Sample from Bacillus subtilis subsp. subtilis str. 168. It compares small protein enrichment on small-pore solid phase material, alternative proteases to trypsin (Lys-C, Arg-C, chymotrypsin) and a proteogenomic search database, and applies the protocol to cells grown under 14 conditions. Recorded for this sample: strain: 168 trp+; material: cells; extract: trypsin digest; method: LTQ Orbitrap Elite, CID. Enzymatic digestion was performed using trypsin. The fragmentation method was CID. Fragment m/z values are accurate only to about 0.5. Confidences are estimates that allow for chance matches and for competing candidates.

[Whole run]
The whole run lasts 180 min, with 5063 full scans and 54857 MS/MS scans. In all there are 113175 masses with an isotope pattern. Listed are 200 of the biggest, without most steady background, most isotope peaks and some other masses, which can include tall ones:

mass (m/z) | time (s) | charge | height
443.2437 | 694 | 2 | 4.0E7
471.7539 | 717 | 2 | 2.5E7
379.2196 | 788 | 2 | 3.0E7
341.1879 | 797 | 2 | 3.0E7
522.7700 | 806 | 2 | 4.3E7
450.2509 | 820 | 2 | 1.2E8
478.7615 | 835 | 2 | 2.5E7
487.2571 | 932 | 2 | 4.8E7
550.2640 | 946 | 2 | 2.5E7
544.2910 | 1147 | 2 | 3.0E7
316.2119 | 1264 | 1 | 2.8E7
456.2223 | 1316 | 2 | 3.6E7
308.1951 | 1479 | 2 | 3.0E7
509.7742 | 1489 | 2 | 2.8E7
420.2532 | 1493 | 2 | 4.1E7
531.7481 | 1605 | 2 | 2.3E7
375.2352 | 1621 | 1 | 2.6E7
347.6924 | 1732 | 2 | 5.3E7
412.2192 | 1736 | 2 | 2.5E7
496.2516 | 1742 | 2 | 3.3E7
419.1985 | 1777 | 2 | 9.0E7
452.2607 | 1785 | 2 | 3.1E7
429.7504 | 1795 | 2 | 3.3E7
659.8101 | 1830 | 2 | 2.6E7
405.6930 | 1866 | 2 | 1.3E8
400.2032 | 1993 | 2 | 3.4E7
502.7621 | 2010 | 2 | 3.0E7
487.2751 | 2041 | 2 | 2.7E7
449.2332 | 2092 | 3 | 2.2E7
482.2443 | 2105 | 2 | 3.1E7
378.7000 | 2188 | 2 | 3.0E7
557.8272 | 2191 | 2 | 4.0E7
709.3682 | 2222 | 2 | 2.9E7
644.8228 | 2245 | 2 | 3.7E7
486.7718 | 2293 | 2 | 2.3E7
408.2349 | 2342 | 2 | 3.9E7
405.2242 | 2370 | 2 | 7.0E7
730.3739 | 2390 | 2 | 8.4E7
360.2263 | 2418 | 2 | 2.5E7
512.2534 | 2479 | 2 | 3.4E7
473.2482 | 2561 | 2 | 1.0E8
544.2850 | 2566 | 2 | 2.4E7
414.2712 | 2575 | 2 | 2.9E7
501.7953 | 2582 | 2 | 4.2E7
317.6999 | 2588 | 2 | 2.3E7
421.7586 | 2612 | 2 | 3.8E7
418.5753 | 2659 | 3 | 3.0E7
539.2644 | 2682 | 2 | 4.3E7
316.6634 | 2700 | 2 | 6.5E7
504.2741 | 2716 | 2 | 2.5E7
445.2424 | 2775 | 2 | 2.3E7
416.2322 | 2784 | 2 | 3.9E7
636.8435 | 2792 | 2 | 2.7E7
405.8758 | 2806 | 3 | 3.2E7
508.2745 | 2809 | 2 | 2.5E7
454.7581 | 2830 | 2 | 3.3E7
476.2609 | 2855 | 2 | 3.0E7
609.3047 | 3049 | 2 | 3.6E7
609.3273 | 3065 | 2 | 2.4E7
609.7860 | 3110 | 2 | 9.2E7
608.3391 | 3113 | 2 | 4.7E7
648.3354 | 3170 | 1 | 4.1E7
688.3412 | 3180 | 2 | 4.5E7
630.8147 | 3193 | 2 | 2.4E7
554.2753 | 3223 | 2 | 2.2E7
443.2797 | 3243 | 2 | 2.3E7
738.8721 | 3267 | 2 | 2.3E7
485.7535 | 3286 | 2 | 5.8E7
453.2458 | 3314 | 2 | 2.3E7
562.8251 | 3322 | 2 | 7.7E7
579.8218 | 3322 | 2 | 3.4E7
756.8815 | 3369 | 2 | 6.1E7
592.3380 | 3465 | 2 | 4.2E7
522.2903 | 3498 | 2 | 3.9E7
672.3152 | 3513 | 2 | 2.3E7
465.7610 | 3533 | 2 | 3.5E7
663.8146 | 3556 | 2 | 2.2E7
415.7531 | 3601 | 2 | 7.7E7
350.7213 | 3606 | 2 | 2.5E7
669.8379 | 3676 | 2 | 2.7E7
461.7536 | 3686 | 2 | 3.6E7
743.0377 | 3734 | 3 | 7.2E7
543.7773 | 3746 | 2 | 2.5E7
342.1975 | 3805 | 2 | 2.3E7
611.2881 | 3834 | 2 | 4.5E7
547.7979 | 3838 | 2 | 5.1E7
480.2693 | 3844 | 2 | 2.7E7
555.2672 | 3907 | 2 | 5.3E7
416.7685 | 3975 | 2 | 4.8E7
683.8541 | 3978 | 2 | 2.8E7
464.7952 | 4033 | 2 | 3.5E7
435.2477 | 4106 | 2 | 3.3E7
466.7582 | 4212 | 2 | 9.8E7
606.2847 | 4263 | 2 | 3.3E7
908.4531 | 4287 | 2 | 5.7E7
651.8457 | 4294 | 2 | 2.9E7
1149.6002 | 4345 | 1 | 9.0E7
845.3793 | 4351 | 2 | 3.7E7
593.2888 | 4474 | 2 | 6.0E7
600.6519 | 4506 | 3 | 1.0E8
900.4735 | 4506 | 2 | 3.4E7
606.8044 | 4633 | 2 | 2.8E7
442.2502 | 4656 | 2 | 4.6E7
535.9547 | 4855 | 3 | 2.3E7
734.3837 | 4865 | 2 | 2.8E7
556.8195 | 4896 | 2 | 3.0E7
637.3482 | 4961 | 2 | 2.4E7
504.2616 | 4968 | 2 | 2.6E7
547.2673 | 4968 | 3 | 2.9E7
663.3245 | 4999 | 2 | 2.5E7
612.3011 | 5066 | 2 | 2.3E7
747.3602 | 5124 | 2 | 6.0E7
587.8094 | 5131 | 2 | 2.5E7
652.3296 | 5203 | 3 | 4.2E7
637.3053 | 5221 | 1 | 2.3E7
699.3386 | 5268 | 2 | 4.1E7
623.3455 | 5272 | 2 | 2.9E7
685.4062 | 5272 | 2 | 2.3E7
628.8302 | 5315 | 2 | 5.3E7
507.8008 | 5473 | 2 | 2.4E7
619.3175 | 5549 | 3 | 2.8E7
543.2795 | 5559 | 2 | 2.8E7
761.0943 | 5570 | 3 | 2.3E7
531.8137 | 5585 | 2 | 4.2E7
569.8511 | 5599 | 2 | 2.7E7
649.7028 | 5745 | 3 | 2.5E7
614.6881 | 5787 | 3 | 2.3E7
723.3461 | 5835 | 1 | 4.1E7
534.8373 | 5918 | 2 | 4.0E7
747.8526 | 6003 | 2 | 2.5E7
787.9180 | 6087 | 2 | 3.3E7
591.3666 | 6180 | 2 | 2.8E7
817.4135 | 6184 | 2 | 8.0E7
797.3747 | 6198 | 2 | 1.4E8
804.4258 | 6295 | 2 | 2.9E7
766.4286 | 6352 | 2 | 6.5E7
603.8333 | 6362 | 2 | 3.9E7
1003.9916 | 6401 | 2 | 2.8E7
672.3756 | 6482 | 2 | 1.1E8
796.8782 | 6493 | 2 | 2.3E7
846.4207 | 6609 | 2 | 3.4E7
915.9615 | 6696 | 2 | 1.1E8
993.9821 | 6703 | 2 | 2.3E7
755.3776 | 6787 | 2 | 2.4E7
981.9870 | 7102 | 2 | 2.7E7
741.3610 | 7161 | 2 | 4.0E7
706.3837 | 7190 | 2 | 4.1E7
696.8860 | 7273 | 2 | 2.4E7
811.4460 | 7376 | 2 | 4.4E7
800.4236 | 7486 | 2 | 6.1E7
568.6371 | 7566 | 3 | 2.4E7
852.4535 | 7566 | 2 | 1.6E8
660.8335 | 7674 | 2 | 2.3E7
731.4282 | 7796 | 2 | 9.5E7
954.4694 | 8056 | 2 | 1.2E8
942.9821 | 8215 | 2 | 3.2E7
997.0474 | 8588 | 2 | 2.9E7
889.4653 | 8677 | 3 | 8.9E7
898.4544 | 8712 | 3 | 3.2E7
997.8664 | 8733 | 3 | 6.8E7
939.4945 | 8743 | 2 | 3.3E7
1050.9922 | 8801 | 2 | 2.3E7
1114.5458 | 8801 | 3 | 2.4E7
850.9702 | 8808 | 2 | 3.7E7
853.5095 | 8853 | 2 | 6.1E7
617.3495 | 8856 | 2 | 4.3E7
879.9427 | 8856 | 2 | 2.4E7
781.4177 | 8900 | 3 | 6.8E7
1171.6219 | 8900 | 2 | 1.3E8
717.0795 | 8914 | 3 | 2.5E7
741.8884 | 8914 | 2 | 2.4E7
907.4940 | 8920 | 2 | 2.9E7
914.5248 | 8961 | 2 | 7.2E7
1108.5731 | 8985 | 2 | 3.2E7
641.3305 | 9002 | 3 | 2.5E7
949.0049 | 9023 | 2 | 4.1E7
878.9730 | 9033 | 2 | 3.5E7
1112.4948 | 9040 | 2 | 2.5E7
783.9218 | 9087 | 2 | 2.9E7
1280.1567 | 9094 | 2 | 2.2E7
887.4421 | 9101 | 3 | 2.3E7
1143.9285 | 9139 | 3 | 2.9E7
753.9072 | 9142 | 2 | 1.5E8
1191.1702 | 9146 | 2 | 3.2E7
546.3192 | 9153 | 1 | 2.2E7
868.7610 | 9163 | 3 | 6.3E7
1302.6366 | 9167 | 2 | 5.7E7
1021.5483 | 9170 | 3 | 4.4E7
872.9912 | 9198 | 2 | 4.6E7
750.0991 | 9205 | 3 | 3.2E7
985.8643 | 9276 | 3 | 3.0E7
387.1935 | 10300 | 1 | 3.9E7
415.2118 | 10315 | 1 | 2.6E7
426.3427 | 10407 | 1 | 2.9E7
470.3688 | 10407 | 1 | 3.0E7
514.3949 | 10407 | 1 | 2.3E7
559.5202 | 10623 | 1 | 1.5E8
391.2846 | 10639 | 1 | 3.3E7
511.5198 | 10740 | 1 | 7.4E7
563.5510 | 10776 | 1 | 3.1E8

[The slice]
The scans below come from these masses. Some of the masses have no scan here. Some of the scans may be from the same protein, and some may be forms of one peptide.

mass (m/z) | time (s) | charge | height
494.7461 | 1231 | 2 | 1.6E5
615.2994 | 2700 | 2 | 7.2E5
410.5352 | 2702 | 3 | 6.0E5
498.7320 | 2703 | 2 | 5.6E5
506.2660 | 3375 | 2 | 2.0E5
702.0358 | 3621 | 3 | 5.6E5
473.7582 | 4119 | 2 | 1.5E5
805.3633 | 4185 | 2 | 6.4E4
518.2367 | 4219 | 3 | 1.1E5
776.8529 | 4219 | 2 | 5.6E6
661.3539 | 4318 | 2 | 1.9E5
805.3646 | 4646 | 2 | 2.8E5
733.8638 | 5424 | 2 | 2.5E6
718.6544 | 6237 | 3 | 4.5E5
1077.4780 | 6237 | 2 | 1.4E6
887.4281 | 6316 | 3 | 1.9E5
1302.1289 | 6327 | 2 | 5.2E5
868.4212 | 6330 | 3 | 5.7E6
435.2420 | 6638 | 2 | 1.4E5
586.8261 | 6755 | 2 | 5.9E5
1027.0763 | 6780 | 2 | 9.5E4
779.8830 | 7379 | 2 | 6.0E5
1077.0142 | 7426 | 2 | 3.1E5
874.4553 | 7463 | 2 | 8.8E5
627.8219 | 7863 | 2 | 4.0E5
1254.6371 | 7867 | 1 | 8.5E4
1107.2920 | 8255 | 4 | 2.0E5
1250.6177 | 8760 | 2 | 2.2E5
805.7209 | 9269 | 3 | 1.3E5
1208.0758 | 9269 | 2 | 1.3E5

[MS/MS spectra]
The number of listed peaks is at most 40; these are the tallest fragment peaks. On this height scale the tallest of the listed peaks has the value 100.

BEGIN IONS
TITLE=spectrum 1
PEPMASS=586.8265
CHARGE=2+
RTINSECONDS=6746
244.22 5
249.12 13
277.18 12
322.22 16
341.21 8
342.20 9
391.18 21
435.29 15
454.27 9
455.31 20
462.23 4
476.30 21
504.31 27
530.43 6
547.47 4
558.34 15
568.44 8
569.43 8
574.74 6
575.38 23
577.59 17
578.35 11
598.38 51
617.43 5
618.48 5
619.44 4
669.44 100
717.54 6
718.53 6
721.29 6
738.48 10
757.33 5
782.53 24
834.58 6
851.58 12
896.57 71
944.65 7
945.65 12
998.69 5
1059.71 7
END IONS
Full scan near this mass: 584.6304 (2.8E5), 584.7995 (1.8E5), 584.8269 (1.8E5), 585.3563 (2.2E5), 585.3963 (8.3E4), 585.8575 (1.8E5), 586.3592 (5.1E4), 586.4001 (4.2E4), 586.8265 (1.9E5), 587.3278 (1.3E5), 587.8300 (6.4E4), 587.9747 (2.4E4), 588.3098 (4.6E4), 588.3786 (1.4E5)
Assignment: IYNIAYLFR - 0.99
Protein: Probable hydrolase YhcX (yhcX, P54608)
Marked peaks: a2 (249.12); b2 (277.18); y2 (322.22); b3 (391.18); y3 (435.29); a4 (476.30); b4 (504.31); y8++ (530.43); a5 (547.47); b5-NH3 (558.34); b5 (575.38); y4 (598.38); y5 (669.44); b6-NH3 (721.29); b6 (738.48); y6 (782.53); b7-NH3 (834.58); b7 (851.58); y7 (896.57); b8 (998.69); y8 (1059.71)

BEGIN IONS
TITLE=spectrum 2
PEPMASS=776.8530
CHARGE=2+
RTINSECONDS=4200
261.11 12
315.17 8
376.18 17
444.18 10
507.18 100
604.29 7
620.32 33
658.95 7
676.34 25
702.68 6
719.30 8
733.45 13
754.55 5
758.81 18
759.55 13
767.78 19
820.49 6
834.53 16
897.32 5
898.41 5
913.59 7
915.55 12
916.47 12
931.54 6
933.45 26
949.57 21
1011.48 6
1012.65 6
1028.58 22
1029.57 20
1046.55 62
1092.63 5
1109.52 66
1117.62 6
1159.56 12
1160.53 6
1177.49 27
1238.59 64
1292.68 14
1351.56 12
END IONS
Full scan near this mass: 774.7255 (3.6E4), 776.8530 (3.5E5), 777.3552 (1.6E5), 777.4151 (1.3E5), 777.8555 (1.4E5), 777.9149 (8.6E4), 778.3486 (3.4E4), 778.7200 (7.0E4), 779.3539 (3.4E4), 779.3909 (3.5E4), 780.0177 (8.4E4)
Assignment: SNIEC[+57.0215]DTLIMDNK - 0.99
Protein: Iron-sulfur cluster assembly protein SufB (sufB, O32162)
Marked peaks: y2 (261.11); b3 (315.17); y3 (376.18); b4 (444.18); y4 (507.18); b5 (604.29); y5 (620.32); y11++ (676.34); b6 (719.30); y6 (733.45); precursor-H2O++ (767.78); b7 (820.49); y7 (834.53); b8-H2O (915.55); y8-H2O (931.54); b8 (933.45); y8 (949.57); b9-H2O (1028.58); b9 (1046.55); y9-NH3 (1092.63); y9 (1109.52); b10-H2O (1159.56); b10 (1177.49); y10 (1238.59); b11 (1292.68); y11 (1351.56)

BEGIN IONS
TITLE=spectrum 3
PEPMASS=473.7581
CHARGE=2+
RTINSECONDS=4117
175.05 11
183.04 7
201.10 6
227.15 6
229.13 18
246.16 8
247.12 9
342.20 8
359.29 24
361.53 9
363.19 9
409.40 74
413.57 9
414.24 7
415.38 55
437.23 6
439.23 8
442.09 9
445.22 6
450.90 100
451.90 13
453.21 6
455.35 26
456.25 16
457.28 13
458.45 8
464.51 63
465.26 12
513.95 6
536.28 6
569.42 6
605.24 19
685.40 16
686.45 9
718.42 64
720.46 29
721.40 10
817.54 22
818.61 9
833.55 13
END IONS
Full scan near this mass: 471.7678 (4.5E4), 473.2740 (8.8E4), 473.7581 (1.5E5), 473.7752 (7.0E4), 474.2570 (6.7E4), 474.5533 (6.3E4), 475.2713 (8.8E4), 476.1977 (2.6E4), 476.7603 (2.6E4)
Assignment: DILLETDK - 0.85
Protein: Sensor histidine kinase YkoH (ykoH, O34638)
Marked peaks: a2 (201.10); b2 (229.13); y4++ (247.12); b3 (342.20); y3 (363.19); b4-H2O (437.23); b4 (455.35); precursor-H2O++ (464.51); y5 (605.24); b6 (685.40); b6 isotope (686.45); y6 (718.42)

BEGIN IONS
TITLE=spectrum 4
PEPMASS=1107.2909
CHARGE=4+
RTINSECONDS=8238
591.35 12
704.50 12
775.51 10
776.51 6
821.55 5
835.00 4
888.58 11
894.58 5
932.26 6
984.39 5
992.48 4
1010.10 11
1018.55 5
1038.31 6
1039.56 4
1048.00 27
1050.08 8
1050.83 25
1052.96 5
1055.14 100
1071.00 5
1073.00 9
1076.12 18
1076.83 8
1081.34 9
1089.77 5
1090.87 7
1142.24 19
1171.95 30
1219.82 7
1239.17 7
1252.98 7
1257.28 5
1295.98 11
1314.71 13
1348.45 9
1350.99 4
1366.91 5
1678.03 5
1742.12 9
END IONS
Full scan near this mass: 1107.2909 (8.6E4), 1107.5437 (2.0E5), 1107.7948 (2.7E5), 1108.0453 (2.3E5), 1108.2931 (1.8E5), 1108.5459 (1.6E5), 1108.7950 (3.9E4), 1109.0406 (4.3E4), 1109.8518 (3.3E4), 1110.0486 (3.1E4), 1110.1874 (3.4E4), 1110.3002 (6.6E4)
Assignment: no reliable match

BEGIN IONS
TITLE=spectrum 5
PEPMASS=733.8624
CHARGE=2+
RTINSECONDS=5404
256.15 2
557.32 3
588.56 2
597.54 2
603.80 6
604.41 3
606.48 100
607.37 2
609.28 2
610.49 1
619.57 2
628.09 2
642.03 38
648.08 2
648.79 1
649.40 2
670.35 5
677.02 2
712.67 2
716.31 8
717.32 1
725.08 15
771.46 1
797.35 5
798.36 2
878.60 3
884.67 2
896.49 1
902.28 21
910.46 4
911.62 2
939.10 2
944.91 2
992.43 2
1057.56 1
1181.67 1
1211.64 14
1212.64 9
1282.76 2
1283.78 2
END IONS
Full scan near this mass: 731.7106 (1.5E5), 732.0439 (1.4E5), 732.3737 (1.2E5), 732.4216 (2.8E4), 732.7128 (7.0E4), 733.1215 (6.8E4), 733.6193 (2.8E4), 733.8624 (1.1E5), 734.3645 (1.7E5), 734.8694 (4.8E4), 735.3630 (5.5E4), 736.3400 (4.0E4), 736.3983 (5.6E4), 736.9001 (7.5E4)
Assignment: unidentified

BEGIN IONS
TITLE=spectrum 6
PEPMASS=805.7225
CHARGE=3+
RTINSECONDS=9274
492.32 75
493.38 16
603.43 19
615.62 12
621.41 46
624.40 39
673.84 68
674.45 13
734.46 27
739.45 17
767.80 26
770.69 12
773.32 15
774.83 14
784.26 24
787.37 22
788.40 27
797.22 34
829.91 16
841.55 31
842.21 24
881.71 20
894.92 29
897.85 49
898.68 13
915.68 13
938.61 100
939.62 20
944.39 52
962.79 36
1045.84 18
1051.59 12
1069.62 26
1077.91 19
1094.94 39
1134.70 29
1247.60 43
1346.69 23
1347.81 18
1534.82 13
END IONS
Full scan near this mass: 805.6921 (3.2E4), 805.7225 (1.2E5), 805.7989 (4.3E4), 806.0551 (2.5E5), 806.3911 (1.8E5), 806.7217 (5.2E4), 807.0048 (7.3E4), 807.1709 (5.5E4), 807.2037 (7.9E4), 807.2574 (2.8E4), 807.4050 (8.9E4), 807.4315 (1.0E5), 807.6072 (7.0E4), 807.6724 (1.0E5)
Assignment: [+57.0215]-GISEEEATEMIVMGFIEPFTK - 0.55
Protein: Iron-sulfur cluster assembly protein SufB (sufB, O32162), if the peptide is right
Marked peaks: y4 (492.32); y4 isotope (493.38); y5-H2O (603.43); b11-H2O++ (615.62); y5 (621.41); b11++ (624.40); b12++ (673.84); y6 (734.46); b13++ (739.45); b14++ (767.80); b7 (773.32); b15++ (841.55); y7 (881.71); b16++ (897.85); y8 (938.61); y8 isotope (939.62); b17++ (962.79); y9 (1069.62); y19++ (1094.94); b11 (1247.60); b12 (1346.69); b12 isotope (1347.81); b14 (1534.82)

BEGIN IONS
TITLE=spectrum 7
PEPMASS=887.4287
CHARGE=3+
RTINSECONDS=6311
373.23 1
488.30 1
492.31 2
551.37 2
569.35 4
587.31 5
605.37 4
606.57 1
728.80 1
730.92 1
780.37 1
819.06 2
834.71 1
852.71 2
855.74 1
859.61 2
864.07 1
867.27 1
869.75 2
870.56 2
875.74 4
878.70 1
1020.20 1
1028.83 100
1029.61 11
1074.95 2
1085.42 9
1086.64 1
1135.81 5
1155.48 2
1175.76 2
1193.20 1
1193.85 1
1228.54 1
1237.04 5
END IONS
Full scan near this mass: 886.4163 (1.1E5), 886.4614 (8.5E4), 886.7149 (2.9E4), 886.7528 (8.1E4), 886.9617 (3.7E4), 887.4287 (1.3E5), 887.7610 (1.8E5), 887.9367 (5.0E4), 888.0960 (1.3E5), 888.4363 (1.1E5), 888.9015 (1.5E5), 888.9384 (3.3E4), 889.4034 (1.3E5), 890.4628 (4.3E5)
Assignment: STSDTIPYNEILNDNISLEH[+57.0215]EAK - 0.20; else STSDTIPYNEILNDNISLE[+57.0215]HEAK - 0.05; else STSDTIPYNEILNDNISLEHE[+57.0215]AK - 0.05
Protein: Iron-sulfur cluster assembly protein SufB (sufB, O32162), if the peptide is right
Marked peaks (first sequence): b6-H2O (587.31); b6 (605.37); y17++ (1028.83); y18++ (1085.42); y19++ (1135.81); y21++ (1237.04)

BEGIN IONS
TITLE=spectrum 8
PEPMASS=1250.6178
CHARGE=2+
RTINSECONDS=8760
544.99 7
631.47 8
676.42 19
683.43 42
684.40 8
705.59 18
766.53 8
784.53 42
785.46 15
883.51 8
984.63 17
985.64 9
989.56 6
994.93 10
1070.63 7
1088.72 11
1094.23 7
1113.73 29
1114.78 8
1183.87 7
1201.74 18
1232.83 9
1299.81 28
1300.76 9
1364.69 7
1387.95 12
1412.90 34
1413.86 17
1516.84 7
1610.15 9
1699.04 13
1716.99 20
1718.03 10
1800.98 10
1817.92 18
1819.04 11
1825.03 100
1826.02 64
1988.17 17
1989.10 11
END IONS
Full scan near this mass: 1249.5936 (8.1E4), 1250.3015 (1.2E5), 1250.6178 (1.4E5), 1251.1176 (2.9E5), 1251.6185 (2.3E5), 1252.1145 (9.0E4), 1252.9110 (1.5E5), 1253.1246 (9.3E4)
Assignment: AIEAQYPDTVLWETVTPYFEK - 0.99
Protein: Uncharacterized protein YrkN (yrkN, P54441)
Marked peaks: b6 (676.42); y5 (683.43); y5 isotope (684.40); y6-H2O (766.53); y6 (784.53); y6 isotope (785.46); y7 (883.51); y8 (984.63); y8 isotope (985.64); b9 (989.56); y16++ (994.93); b10-H2O (1070.63); b10 (1088.72); y18++ (1094.23); y9 (1113.73); y9 isotope (1114.78); b11-H2O (1183.87); b11 (1201.74); y10 (1299.81); y10 isotope (1300.76); b12 (1387.95); y11 (1412.90); y11 isotope (1413.86); b13 (1516.84); b15-H2O (1699.04); b15 (1716.99); b15 isotope (1718.03); b16-NH3 (1800.98); b16 (1817.92); b16 isotope (1819.04); y15 (1825.03); y15 isotope (1826.02); y16 (1988.17); y16 isotope (1989.10)

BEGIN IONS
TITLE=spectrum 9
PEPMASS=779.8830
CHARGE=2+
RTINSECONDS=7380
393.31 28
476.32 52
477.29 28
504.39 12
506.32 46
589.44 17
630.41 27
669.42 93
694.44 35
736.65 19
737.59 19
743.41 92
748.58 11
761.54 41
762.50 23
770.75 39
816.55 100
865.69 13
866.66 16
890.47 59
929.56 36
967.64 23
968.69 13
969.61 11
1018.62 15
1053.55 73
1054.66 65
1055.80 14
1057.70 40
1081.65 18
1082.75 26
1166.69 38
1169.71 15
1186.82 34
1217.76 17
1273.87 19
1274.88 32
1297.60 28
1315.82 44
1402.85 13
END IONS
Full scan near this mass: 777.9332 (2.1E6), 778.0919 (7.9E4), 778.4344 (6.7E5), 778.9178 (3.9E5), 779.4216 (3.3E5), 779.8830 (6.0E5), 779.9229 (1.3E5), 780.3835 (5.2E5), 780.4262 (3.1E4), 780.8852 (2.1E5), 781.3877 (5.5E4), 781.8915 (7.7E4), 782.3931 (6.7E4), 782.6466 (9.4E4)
Assignment: [+57.0215]-VSEEQLFYLMSR - 0.85
Protein: Iron-sulfur cluster assembly protein SufB (sufB, O32162)
Marked peaks: y3 (393.31); y4 (506.32); b5 (630.41); y5 (669.42); b6 (743.41); precursor-H2O++ (770.75); y6 (816.55); b7 (890.47); y7 (929.56); b8 (1053.55); y8 (1057.70); b9 (1166.69); y9-NH3 (1169.71); y9 (1186.82); b10 (1297.60); y10 (1315.82); y11 (1402.85)

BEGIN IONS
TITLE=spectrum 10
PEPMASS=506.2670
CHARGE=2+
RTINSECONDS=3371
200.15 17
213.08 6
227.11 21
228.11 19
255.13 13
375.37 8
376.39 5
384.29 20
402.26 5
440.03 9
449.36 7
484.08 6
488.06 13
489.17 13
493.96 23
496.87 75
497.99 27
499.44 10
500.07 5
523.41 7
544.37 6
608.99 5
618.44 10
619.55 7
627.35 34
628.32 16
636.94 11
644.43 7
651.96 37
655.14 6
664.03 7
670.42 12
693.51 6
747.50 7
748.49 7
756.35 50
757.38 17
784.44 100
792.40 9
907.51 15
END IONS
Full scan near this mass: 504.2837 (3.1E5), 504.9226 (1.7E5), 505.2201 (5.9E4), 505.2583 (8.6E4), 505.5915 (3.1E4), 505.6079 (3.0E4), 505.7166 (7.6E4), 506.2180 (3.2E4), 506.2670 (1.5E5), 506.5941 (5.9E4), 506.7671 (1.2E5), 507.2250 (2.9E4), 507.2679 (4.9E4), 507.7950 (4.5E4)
Assignment: NINFYVNK - 0.99
Protein: Uncharacterized protein YrkN (yrkN, P54441)
Marked peaks: a2 (200.15); y7++ (449.36); b4 (489.17); precursor-H2O++ (496.87); y4 (523.41); y5 (670.42); y6 (784.44)

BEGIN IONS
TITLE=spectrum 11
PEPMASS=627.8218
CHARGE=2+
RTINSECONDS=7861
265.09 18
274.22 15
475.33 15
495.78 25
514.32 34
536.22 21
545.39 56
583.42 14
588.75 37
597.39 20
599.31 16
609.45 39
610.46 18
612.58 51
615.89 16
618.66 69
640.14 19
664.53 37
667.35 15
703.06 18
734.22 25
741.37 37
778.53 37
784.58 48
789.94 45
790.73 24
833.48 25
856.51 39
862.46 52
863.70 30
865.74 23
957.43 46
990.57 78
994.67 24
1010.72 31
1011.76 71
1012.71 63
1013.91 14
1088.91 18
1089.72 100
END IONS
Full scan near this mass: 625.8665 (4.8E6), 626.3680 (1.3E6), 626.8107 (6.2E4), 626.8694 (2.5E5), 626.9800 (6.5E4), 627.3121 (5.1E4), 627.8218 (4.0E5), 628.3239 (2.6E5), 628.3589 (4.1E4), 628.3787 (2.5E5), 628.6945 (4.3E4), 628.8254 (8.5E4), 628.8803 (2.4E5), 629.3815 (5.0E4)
Assignment: AILTDSGGFQVF - 0.99
Protein: Queuine tRNA-ribosyltransferase (tgt, O32053)
Marked peaks: y2 (265.09); b5 (514.32); b6-H2O (583.42); y5 (597.39); precursor-H2O++ (618.66); y7 (741.37); y8 (856.51); b9 (862.46); y9 (957.43); b10 (990.57); b11 (1089.72)

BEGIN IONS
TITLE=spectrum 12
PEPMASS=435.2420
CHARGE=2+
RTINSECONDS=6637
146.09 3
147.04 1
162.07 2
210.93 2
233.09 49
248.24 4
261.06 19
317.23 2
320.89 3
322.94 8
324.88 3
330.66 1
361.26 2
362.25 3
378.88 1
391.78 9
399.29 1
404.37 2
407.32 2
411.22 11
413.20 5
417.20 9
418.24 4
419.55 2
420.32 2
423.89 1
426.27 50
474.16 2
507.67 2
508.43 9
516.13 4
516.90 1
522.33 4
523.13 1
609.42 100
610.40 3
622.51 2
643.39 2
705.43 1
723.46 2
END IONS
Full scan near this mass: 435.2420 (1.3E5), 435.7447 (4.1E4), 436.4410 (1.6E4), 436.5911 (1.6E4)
Assignment: no reliable match

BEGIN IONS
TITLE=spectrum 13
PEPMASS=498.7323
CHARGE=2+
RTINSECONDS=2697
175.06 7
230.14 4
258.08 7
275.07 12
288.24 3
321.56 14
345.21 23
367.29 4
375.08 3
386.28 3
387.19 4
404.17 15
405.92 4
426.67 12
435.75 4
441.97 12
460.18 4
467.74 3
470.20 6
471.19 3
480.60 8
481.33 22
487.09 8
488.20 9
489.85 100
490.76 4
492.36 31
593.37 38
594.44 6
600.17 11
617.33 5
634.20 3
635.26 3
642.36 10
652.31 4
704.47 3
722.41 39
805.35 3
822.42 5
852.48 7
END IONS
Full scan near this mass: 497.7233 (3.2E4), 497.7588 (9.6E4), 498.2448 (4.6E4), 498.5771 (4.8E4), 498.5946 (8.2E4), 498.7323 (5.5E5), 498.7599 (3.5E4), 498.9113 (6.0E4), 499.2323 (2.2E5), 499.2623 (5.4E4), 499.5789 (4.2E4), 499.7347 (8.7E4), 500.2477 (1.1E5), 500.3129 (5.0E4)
Assignment: C[+57.0215]NETFGLR - 0.99
Protein: Queuine tRNA-ribosyltransferase (tgt, O32053)
Marked peaks: y1 (175.06); b2-NH3 (258.08); b2 (275.07); y2 (288.24); y3 (345.21); b3-H2O (386.28); b3-NH3 (387.19); b3 (404.17); b4-H2O (487.09); b4-NH3 (488.20); precursor-H2O++ (489.85); y4 (492.36); y5 (593.37); y5 isotope (594.44); b5-H2O (634.20); b5-NH3 (635.26); b5 (652.31); y6-H2O (704.47); y6 (722.41); b7-NH3 (805.35); b7 (822.42)

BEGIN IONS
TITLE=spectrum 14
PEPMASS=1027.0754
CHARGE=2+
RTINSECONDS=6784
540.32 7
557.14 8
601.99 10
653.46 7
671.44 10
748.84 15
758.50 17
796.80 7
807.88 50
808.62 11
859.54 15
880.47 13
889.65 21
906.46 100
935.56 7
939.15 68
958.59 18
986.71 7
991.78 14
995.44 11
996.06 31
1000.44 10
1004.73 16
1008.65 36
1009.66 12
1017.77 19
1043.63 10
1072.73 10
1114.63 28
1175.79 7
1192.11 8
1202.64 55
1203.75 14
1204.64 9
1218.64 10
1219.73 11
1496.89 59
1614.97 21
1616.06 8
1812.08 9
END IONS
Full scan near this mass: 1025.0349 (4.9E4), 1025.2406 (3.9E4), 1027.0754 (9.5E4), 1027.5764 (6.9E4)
Assignment: QIPAFPATIGVVTSPTGAAVR - 0.90
Protein: Exodeoxyribonuclease 7 large subunit (xseA, P54521)
Marked peaks: b5-NH3 (540.32); y7-H2O (653.46); y7 (671.44); y16++ (748.84); y8 (758.50); b8-H2O (808.62); y9 (859.54); y19++ (906.46); y10 (958.59); y12 (1114.63); y16 (1496.89); y19 (1812.08)

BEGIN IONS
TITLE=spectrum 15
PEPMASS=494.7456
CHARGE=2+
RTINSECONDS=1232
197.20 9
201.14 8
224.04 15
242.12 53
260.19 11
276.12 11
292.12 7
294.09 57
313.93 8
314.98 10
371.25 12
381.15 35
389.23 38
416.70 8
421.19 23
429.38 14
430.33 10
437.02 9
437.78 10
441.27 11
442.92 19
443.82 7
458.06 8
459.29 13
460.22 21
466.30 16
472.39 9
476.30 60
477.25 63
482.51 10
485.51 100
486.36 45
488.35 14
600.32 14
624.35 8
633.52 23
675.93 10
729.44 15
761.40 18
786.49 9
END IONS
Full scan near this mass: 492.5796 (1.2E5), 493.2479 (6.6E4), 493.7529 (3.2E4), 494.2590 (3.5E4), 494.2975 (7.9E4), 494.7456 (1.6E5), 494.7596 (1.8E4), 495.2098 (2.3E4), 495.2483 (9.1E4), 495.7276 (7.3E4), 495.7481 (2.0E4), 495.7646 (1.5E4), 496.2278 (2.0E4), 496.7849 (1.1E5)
Assignment: unidentified

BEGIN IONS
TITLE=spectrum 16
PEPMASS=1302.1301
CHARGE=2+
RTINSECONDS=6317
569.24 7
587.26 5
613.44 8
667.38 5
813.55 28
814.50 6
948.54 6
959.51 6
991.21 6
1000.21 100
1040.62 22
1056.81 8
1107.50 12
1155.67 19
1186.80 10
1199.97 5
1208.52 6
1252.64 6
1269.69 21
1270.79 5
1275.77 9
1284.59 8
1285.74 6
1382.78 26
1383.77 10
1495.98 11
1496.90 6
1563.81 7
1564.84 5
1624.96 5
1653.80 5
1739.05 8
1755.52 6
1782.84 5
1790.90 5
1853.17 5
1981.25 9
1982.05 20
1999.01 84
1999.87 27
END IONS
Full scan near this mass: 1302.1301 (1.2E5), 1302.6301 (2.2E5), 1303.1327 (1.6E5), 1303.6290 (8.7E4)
Assignment: STSDTIPYNEILNDNISLEHEAK - 0.99
Protein: Iron-sulfur cluster assembly protein SufB (sufB, O32162)
Marked peaks: b6-H2O (587.26); y5 (613.44); y7 (813.55); y7 isotope (814.50); y17-H2O++ (991.21); y17++ (1000.21); y9 (1040.62); y18++ (1056.81); y19++ (1107.50); y10 (1155.67); y11-NH3 (1252.64); y11 (1269.69); y11 isotope (1270.79); y12 (1382.78); y12 isotope (1383.77); y13 (1495.98); y13 isotope (1496.90); b14 (1563.81); b14 isotope (1564.84); y14 (1624.96); y15 (1739.05); b16 (1790.90); y17-NH3 (1982.05); y17 (1999.01); y17 isotope (1999.87)

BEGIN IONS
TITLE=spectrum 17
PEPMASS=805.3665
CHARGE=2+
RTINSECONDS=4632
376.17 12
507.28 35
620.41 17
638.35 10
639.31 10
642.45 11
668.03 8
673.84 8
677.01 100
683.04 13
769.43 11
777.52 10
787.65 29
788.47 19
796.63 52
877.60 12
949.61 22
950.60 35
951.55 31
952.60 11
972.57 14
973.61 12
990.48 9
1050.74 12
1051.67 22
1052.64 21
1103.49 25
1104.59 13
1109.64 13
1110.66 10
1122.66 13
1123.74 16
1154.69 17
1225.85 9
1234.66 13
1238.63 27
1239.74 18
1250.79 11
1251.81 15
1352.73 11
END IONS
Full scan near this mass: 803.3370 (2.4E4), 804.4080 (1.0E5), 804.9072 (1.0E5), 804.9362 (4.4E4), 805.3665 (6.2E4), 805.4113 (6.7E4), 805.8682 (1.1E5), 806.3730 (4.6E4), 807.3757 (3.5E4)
Against scan 2, the neutral mass is about 57.03 Da heavier. Recurring here: scan 2's y3, y4, y5, y8, y9 and y10. Shifted by that mass: that scan's b8 to 990.48, b9 to 1103.49, b10 to 1234.66.
Assignment: [+57.0215]-SNIEC[+57.0215]DTLIMDNK - 0.65
Protein: Iron-sulfur cluster assembly protein SufB (sufB, O32162), if the peptide is right
Marked peaks: y3 (376.17); y4 (507.28); y5 (620.41); precursor-H2O++ (796.63); y8 (949.61); b8-H2O (972.57); b8 (990.48); b9 (1103.49); b9 isotope (1104.59); y9 (1109.64); y9 isotope (1110.66); b10 (1234.66); y10 (1238.63); y10 isotope (1239.74)

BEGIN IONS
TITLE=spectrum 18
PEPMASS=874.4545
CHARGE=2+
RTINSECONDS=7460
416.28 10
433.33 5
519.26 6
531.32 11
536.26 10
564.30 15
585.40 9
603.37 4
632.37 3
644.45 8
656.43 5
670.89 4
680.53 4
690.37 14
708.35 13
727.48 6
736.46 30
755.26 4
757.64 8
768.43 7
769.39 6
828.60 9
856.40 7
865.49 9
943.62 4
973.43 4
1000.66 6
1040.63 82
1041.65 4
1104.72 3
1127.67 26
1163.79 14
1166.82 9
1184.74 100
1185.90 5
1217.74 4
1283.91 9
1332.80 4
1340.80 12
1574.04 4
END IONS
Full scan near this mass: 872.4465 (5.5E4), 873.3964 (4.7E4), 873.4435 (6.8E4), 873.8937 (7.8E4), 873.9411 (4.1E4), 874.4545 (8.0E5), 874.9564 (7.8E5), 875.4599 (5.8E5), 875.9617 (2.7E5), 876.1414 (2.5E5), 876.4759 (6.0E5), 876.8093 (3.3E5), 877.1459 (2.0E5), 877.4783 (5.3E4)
Assignment: YLMGVGSPDALIDGAIR - 0.99
Protein: Queuine tRNA-ribosyltransferase (tgt, O32053)
Marked peaks: y4 (416.28); y5 (531.32); a5 (536.26); b5 (564.30); b6-H2O (603.37); y6 (644.45); y14++ (670.89); a7 (680.53); b7-H2O (690.37); b7 (708.35); y15-H2O++ (727.48); y15++ (736.46); y7 (757.64); y8 (828.60); precursor-H2O++ (865.49); y9 (943.62); b10-H2O (973.43); y10 (1040.63); y10 isotope (1041.65); b11 (1104.72); y11 (1127.67); y12 (1184.74); y12 isotope (1185.90); b12 (1217.74); y13 (1283.91); b13 (1332.80); y14 (1340.80); b16 (1574.04)

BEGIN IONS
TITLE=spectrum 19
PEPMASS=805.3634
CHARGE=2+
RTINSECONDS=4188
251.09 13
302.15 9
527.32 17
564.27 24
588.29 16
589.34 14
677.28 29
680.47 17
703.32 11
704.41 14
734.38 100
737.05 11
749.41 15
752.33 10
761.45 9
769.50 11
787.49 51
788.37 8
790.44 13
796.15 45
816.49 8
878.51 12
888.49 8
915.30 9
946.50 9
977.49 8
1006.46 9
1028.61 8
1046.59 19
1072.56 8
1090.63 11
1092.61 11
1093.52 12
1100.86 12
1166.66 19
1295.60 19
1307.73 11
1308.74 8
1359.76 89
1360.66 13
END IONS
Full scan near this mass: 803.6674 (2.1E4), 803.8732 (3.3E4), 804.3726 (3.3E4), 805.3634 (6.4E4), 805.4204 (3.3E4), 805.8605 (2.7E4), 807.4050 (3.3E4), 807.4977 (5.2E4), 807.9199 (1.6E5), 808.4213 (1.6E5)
Assignment: SNIEC[+57.0215]DTLIM[+57.0215]DNK - 0.35; else SNIEC[+57.0215]DTLIMD[+57.0215]NK - 0.35
Protein: Iron-sulfur cluster assembly protein SufB (sufB, O32162), if the peptide is right
Marked peaks (first sequence): y4 (564.27); y5 (677.28); y6 (790.44); precursor-H2O++ (796.15); y8 (1006.46); b9 (1046.59); y9 (1166.66); y10 (1295.60)

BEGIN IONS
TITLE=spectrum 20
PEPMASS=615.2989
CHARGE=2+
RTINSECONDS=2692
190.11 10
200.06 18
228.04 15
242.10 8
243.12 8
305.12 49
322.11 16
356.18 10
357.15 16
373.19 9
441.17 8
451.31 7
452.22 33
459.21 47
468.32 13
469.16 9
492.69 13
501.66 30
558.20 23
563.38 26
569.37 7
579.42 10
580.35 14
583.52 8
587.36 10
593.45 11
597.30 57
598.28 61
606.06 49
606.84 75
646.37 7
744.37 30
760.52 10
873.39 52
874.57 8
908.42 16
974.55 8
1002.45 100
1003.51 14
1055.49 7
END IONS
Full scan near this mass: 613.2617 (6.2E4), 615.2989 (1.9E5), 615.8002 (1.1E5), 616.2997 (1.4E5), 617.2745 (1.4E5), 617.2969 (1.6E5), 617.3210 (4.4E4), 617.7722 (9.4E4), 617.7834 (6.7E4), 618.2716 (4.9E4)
Assignment: NIEEEGVHFR - 0.99
Protein: Queuine tRNA-ribosyltransferase (tgt, O32053)
Marked peaks: a2 (200.06); b2 (228.04); y2-NH3 (305.12); y2 (322.11); b3 (357.15); y6++ (373.19); y3-H2O (441.17); y3 (459.21); b4-H2O (468.32); y8-H2O++ (492.69); y8++ (501.66); y4 or y9++ (558.20); b5-H2O or y5-H2O (597.30); y5-NH3 or b5-NH3 (598.28); precursor-H2O++ (606.06); y6 (744.37); y7 (873.39); y7 isotope (874.57); b8 (908.42); y8 (1002.45); y8 isotope (1003.51); b9 (1055.49)

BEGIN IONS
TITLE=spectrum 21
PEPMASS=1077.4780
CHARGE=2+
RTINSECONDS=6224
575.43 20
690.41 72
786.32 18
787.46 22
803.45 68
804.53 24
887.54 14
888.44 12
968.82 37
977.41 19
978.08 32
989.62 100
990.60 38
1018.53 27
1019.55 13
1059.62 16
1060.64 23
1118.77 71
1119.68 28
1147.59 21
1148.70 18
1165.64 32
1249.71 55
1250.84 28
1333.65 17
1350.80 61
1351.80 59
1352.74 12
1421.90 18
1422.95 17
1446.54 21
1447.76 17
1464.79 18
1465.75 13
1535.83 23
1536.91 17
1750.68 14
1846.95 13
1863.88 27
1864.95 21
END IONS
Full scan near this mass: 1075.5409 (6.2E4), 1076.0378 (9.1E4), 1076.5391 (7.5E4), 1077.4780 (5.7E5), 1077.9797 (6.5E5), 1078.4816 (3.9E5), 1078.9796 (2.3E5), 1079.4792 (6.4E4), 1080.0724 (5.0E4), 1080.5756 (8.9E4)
Assignment: TVC[+57.0215]EENATMEWIDGNIGSK - 0.99
Protein: Iron-sulfur cluster assembly protein SufB (sufB, O32162)
Marked peaks: y6 (575.43); y7 (690.41); b7-H2O (786.32); b7-NH3 (787.46); y8 (803.45); b8-H2O (887.54); y17-H2O++ (968.82); y17++ (977.41); y9 (989.62); y9 isotope (990.60); b9-H2O (1018.53); y10 (1118.77); y10 isotope (1119.68); b10-H2O (1147.59); b10-H2O isotope (1148.70); b10 (1165.64); y11 (1249.71); y11 isotope (1250.84); b11-H2O or y12-NH3 (1333.65); y12 (1350.80); y12 isotope (1351.80); y13 (1421.90); y13 isotope (1422.95); b12-H2O (1446.54); b12 (1464.79); b12 isotope (1465.75); y14 (1535.83); y14 isotope (1536.91); b15 (1750.68); b16-NH3 (1846.95); b16 (1863.88); b16 isotope (1864.95)

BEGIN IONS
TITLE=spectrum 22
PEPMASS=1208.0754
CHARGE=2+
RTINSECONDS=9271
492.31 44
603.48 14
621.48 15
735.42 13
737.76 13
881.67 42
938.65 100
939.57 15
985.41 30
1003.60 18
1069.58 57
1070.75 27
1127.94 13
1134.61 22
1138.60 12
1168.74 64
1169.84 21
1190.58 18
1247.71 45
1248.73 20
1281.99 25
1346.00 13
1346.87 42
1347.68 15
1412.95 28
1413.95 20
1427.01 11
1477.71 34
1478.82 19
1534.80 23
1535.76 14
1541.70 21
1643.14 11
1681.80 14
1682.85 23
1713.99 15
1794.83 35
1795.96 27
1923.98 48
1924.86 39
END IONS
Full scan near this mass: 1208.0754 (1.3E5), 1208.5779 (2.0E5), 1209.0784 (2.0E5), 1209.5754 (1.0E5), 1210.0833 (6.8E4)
Assignment: [+57.0215]-GISEEEATEMIVMGFIEPFTK - 0.70
Protein: Iron-sulfur cluster assembly protein SufB (sufB, O32162), if the peptide is right
Marked peaks: y4 (492.31); y5-H2O (603.48); y5 (621.48); y7 (881.67); y8 (938.65); y8 isotope (939.57); b9-H2O (985.41); b9 (1003.60); y9 (1069.58); y9 isotope (1070.75); b10 (1134.61); y10 (1168.74); y10 isotope (1169.84); b11 (1247.71); b11 isotope (1248.73); y11 (1281.99); b12 (1346.87); b12 isotope (1347.68); y12 (1412.95); y12 isotope (1413.95); b13 (1477.71); b13 isotope (1478.82); b14 (1534.80); b14 isotope (1535.76); y13 (1541.70); y14 (1643.14); b15 (1681.80); y15 (1713.99); b16 (1794.83); b16 isotope (1795.96); b17 (1923.98); b17 isotope (1924.86)

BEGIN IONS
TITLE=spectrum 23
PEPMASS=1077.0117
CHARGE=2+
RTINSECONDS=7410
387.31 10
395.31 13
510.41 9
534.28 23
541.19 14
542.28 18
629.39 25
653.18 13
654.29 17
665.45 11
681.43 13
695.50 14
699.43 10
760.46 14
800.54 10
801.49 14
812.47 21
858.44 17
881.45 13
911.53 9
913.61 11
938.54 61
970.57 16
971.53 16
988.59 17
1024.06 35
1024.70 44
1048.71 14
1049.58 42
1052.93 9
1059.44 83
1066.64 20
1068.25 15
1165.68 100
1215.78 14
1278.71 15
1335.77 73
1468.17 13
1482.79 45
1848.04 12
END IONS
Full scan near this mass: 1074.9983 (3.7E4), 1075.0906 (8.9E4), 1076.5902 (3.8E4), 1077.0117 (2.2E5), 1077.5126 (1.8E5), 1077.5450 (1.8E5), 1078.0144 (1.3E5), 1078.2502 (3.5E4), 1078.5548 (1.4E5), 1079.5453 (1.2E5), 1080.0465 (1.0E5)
Assignment: QDEQGLFGIVQGGEYEDLR - 0.90
Protein: Queuine tRNA-ribosyltransferase (tgt, O32053)
Marked peaks: b5-NH3 (541.19); b6-NH3 (654.29); y5 (695.50); b7-H2O (800.54); b7-NH3 (801.49); b8-NH3 (858.44); y7 (881.45); y8 (938.54); b9-H2O (970.57); b9 (988.59); y9-NH3 (1049.58); y9 (1066.64); precursor-H2O++ (1068.25); y10 (1165.68); b11 (1215.78); y11 (1278.71); y12 (1335.77); y13 (1482.79); b17-H2O (1848.04)

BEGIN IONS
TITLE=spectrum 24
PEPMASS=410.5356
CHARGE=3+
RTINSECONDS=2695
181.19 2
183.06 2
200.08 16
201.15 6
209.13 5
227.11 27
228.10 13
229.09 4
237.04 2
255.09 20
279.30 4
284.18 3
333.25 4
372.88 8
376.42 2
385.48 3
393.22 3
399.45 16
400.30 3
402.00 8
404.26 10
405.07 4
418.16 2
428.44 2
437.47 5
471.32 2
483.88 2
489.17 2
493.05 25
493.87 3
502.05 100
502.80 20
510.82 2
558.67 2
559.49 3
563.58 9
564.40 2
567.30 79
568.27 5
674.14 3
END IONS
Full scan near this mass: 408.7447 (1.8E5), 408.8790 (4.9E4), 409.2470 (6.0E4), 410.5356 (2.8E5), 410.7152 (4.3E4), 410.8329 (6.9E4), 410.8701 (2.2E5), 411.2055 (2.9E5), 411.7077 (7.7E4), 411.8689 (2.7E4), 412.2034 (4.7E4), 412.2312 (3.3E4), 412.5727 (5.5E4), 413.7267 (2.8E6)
Assignment: NIEEEGVHFR - 0.85
Protein: Queuine tRNA-ribosyltransferase (tgt, O32053)
Marked peaks: a2 (200.08); y7++ (437.47); y8++ (502.05)

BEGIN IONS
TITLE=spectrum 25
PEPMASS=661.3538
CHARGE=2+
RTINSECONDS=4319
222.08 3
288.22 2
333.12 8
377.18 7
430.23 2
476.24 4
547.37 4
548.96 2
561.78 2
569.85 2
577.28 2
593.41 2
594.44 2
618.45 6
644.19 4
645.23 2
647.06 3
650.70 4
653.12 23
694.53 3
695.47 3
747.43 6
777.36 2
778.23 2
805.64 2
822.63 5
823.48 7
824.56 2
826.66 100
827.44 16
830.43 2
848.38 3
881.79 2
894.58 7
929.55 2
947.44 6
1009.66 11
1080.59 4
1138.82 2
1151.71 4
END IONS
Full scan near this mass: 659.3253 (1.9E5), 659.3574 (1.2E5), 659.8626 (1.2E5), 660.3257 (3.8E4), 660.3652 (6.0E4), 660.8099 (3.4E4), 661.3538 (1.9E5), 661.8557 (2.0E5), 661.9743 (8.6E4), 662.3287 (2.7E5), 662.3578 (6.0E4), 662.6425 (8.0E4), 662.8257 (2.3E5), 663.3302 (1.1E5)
Assignment: LAESVQTGEIFK - 0.65
Protein: HTH-type transcriptional repressor GbsR (gbsR, P71015), if the peptide is right
Marked peaks: y5 (593.41); y6 (694.53); y7 (822.63)

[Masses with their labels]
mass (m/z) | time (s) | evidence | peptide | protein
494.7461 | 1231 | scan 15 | unassigned | -
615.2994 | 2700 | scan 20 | NIEEEGVHFR | tgt
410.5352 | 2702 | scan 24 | NIEEEGVHFR | tgt
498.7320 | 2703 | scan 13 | C[+57.0215]NETFGLR | tgt
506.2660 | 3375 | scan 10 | NINFYVNK | yrkN
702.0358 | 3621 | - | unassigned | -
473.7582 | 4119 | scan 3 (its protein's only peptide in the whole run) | DILLETDK | ykoH (rests on one peptide)
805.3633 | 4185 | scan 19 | SNIEC[+57.0215]DTLIM[+57.0215]DNK (only a guess) | sufB, if the peptide is right
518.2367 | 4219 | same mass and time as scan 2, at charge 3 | SNIEC[+57.0215]DTLIMDNK | sufB
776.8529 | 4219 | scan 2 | SNIEC[+57.0215]DTLIMDNK | sufB
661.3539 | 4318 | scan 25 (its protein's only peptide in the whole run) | LAESVQTGEIFK (uncertain) | gbsR, if the peptide is right (rests on one peptide)
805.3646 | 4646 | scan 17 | [+57.0215]-SNIEC[+57.0215]DTLIMDNK (uncertain) | sufB, if the peptide is right
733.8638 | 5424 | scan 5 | unassigned | -
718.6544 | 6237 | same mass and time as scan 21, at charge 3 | TVC[+57.0215]EENATMEWIDGNIGSK | sufB
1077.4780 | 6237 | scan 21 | TVC[+57.0215]EENATMEWIDGNIGSK | sufB
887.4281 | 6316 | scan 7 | STSDTIPYNEILNDNISLEH[+57.0215]EAK (only a guess) | sufB, if the peptide is right
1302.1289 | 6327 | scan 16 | STSDTIPYNEILNDNISLEHEAK | sufB
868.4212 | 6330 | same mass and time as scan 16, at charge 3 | STSDTIPYNEILNDNISLEHEAK | sufB
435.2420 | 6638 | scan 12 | unassigned | -
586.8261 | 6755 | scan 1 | IYNIAYLFR | yhcX
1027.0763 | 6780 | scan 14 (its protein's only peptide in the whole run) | QIPAFPATIGVVTSPTGAAVR | xseA (rests on one peptide)
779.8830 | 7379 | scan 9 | [+57.0215]-VSEEQLFYLMSR | sufB
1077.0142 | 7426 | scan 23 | QDEQGLFGIVQGGEYEDLR | tgt
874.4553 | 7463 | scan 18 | YLMGVGSPDALIDGAIR | tgt
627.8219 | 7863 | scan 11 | AILTDSGGFQVF | tgt
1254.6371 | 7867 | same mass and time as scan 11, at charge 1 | AILTDSGGFQVF | tgt
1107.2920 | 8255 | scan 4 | unassigned | -
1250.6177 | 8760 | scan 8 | AIEAQYPDTVLWETVTPYFEK | yrkN
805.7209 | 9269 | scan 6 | [+57.0215]-GISEEEATEMIVMGFIEPFTK (uncertain) | sufB, if the peptide is right
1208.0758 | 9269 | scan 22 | [+57.0215]-GISEEEATEMIVMGFIEPFTK (uncertain) | sufB, if the peptide is right

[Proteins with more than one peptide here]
- Scans 2, 9, 16 and 21: 4 peptides of Iron-sulfur cluster assembly protein SufB (sufB, O32162). These scans cover residues 276-294, 371-406 and 410-421 of its 465 residues. Scans 6, 7, 17, 19 and 22 may belong here too.
- Scans 8 and 10: 2 peptides of Uncharacterized protein YrkN (yrkN, P54441). These scans cover residues 110-130 and 132-139 of its 185 residues.
- Scans 11, 13, 18, 20, 23 and 24: 5 peptides of Queuine tRNA-ribosyltransferase (tgt, O32053). These scans cover residues 92-103, 110-119, 183-201, 248-264 and 327-334 of its 381 residues.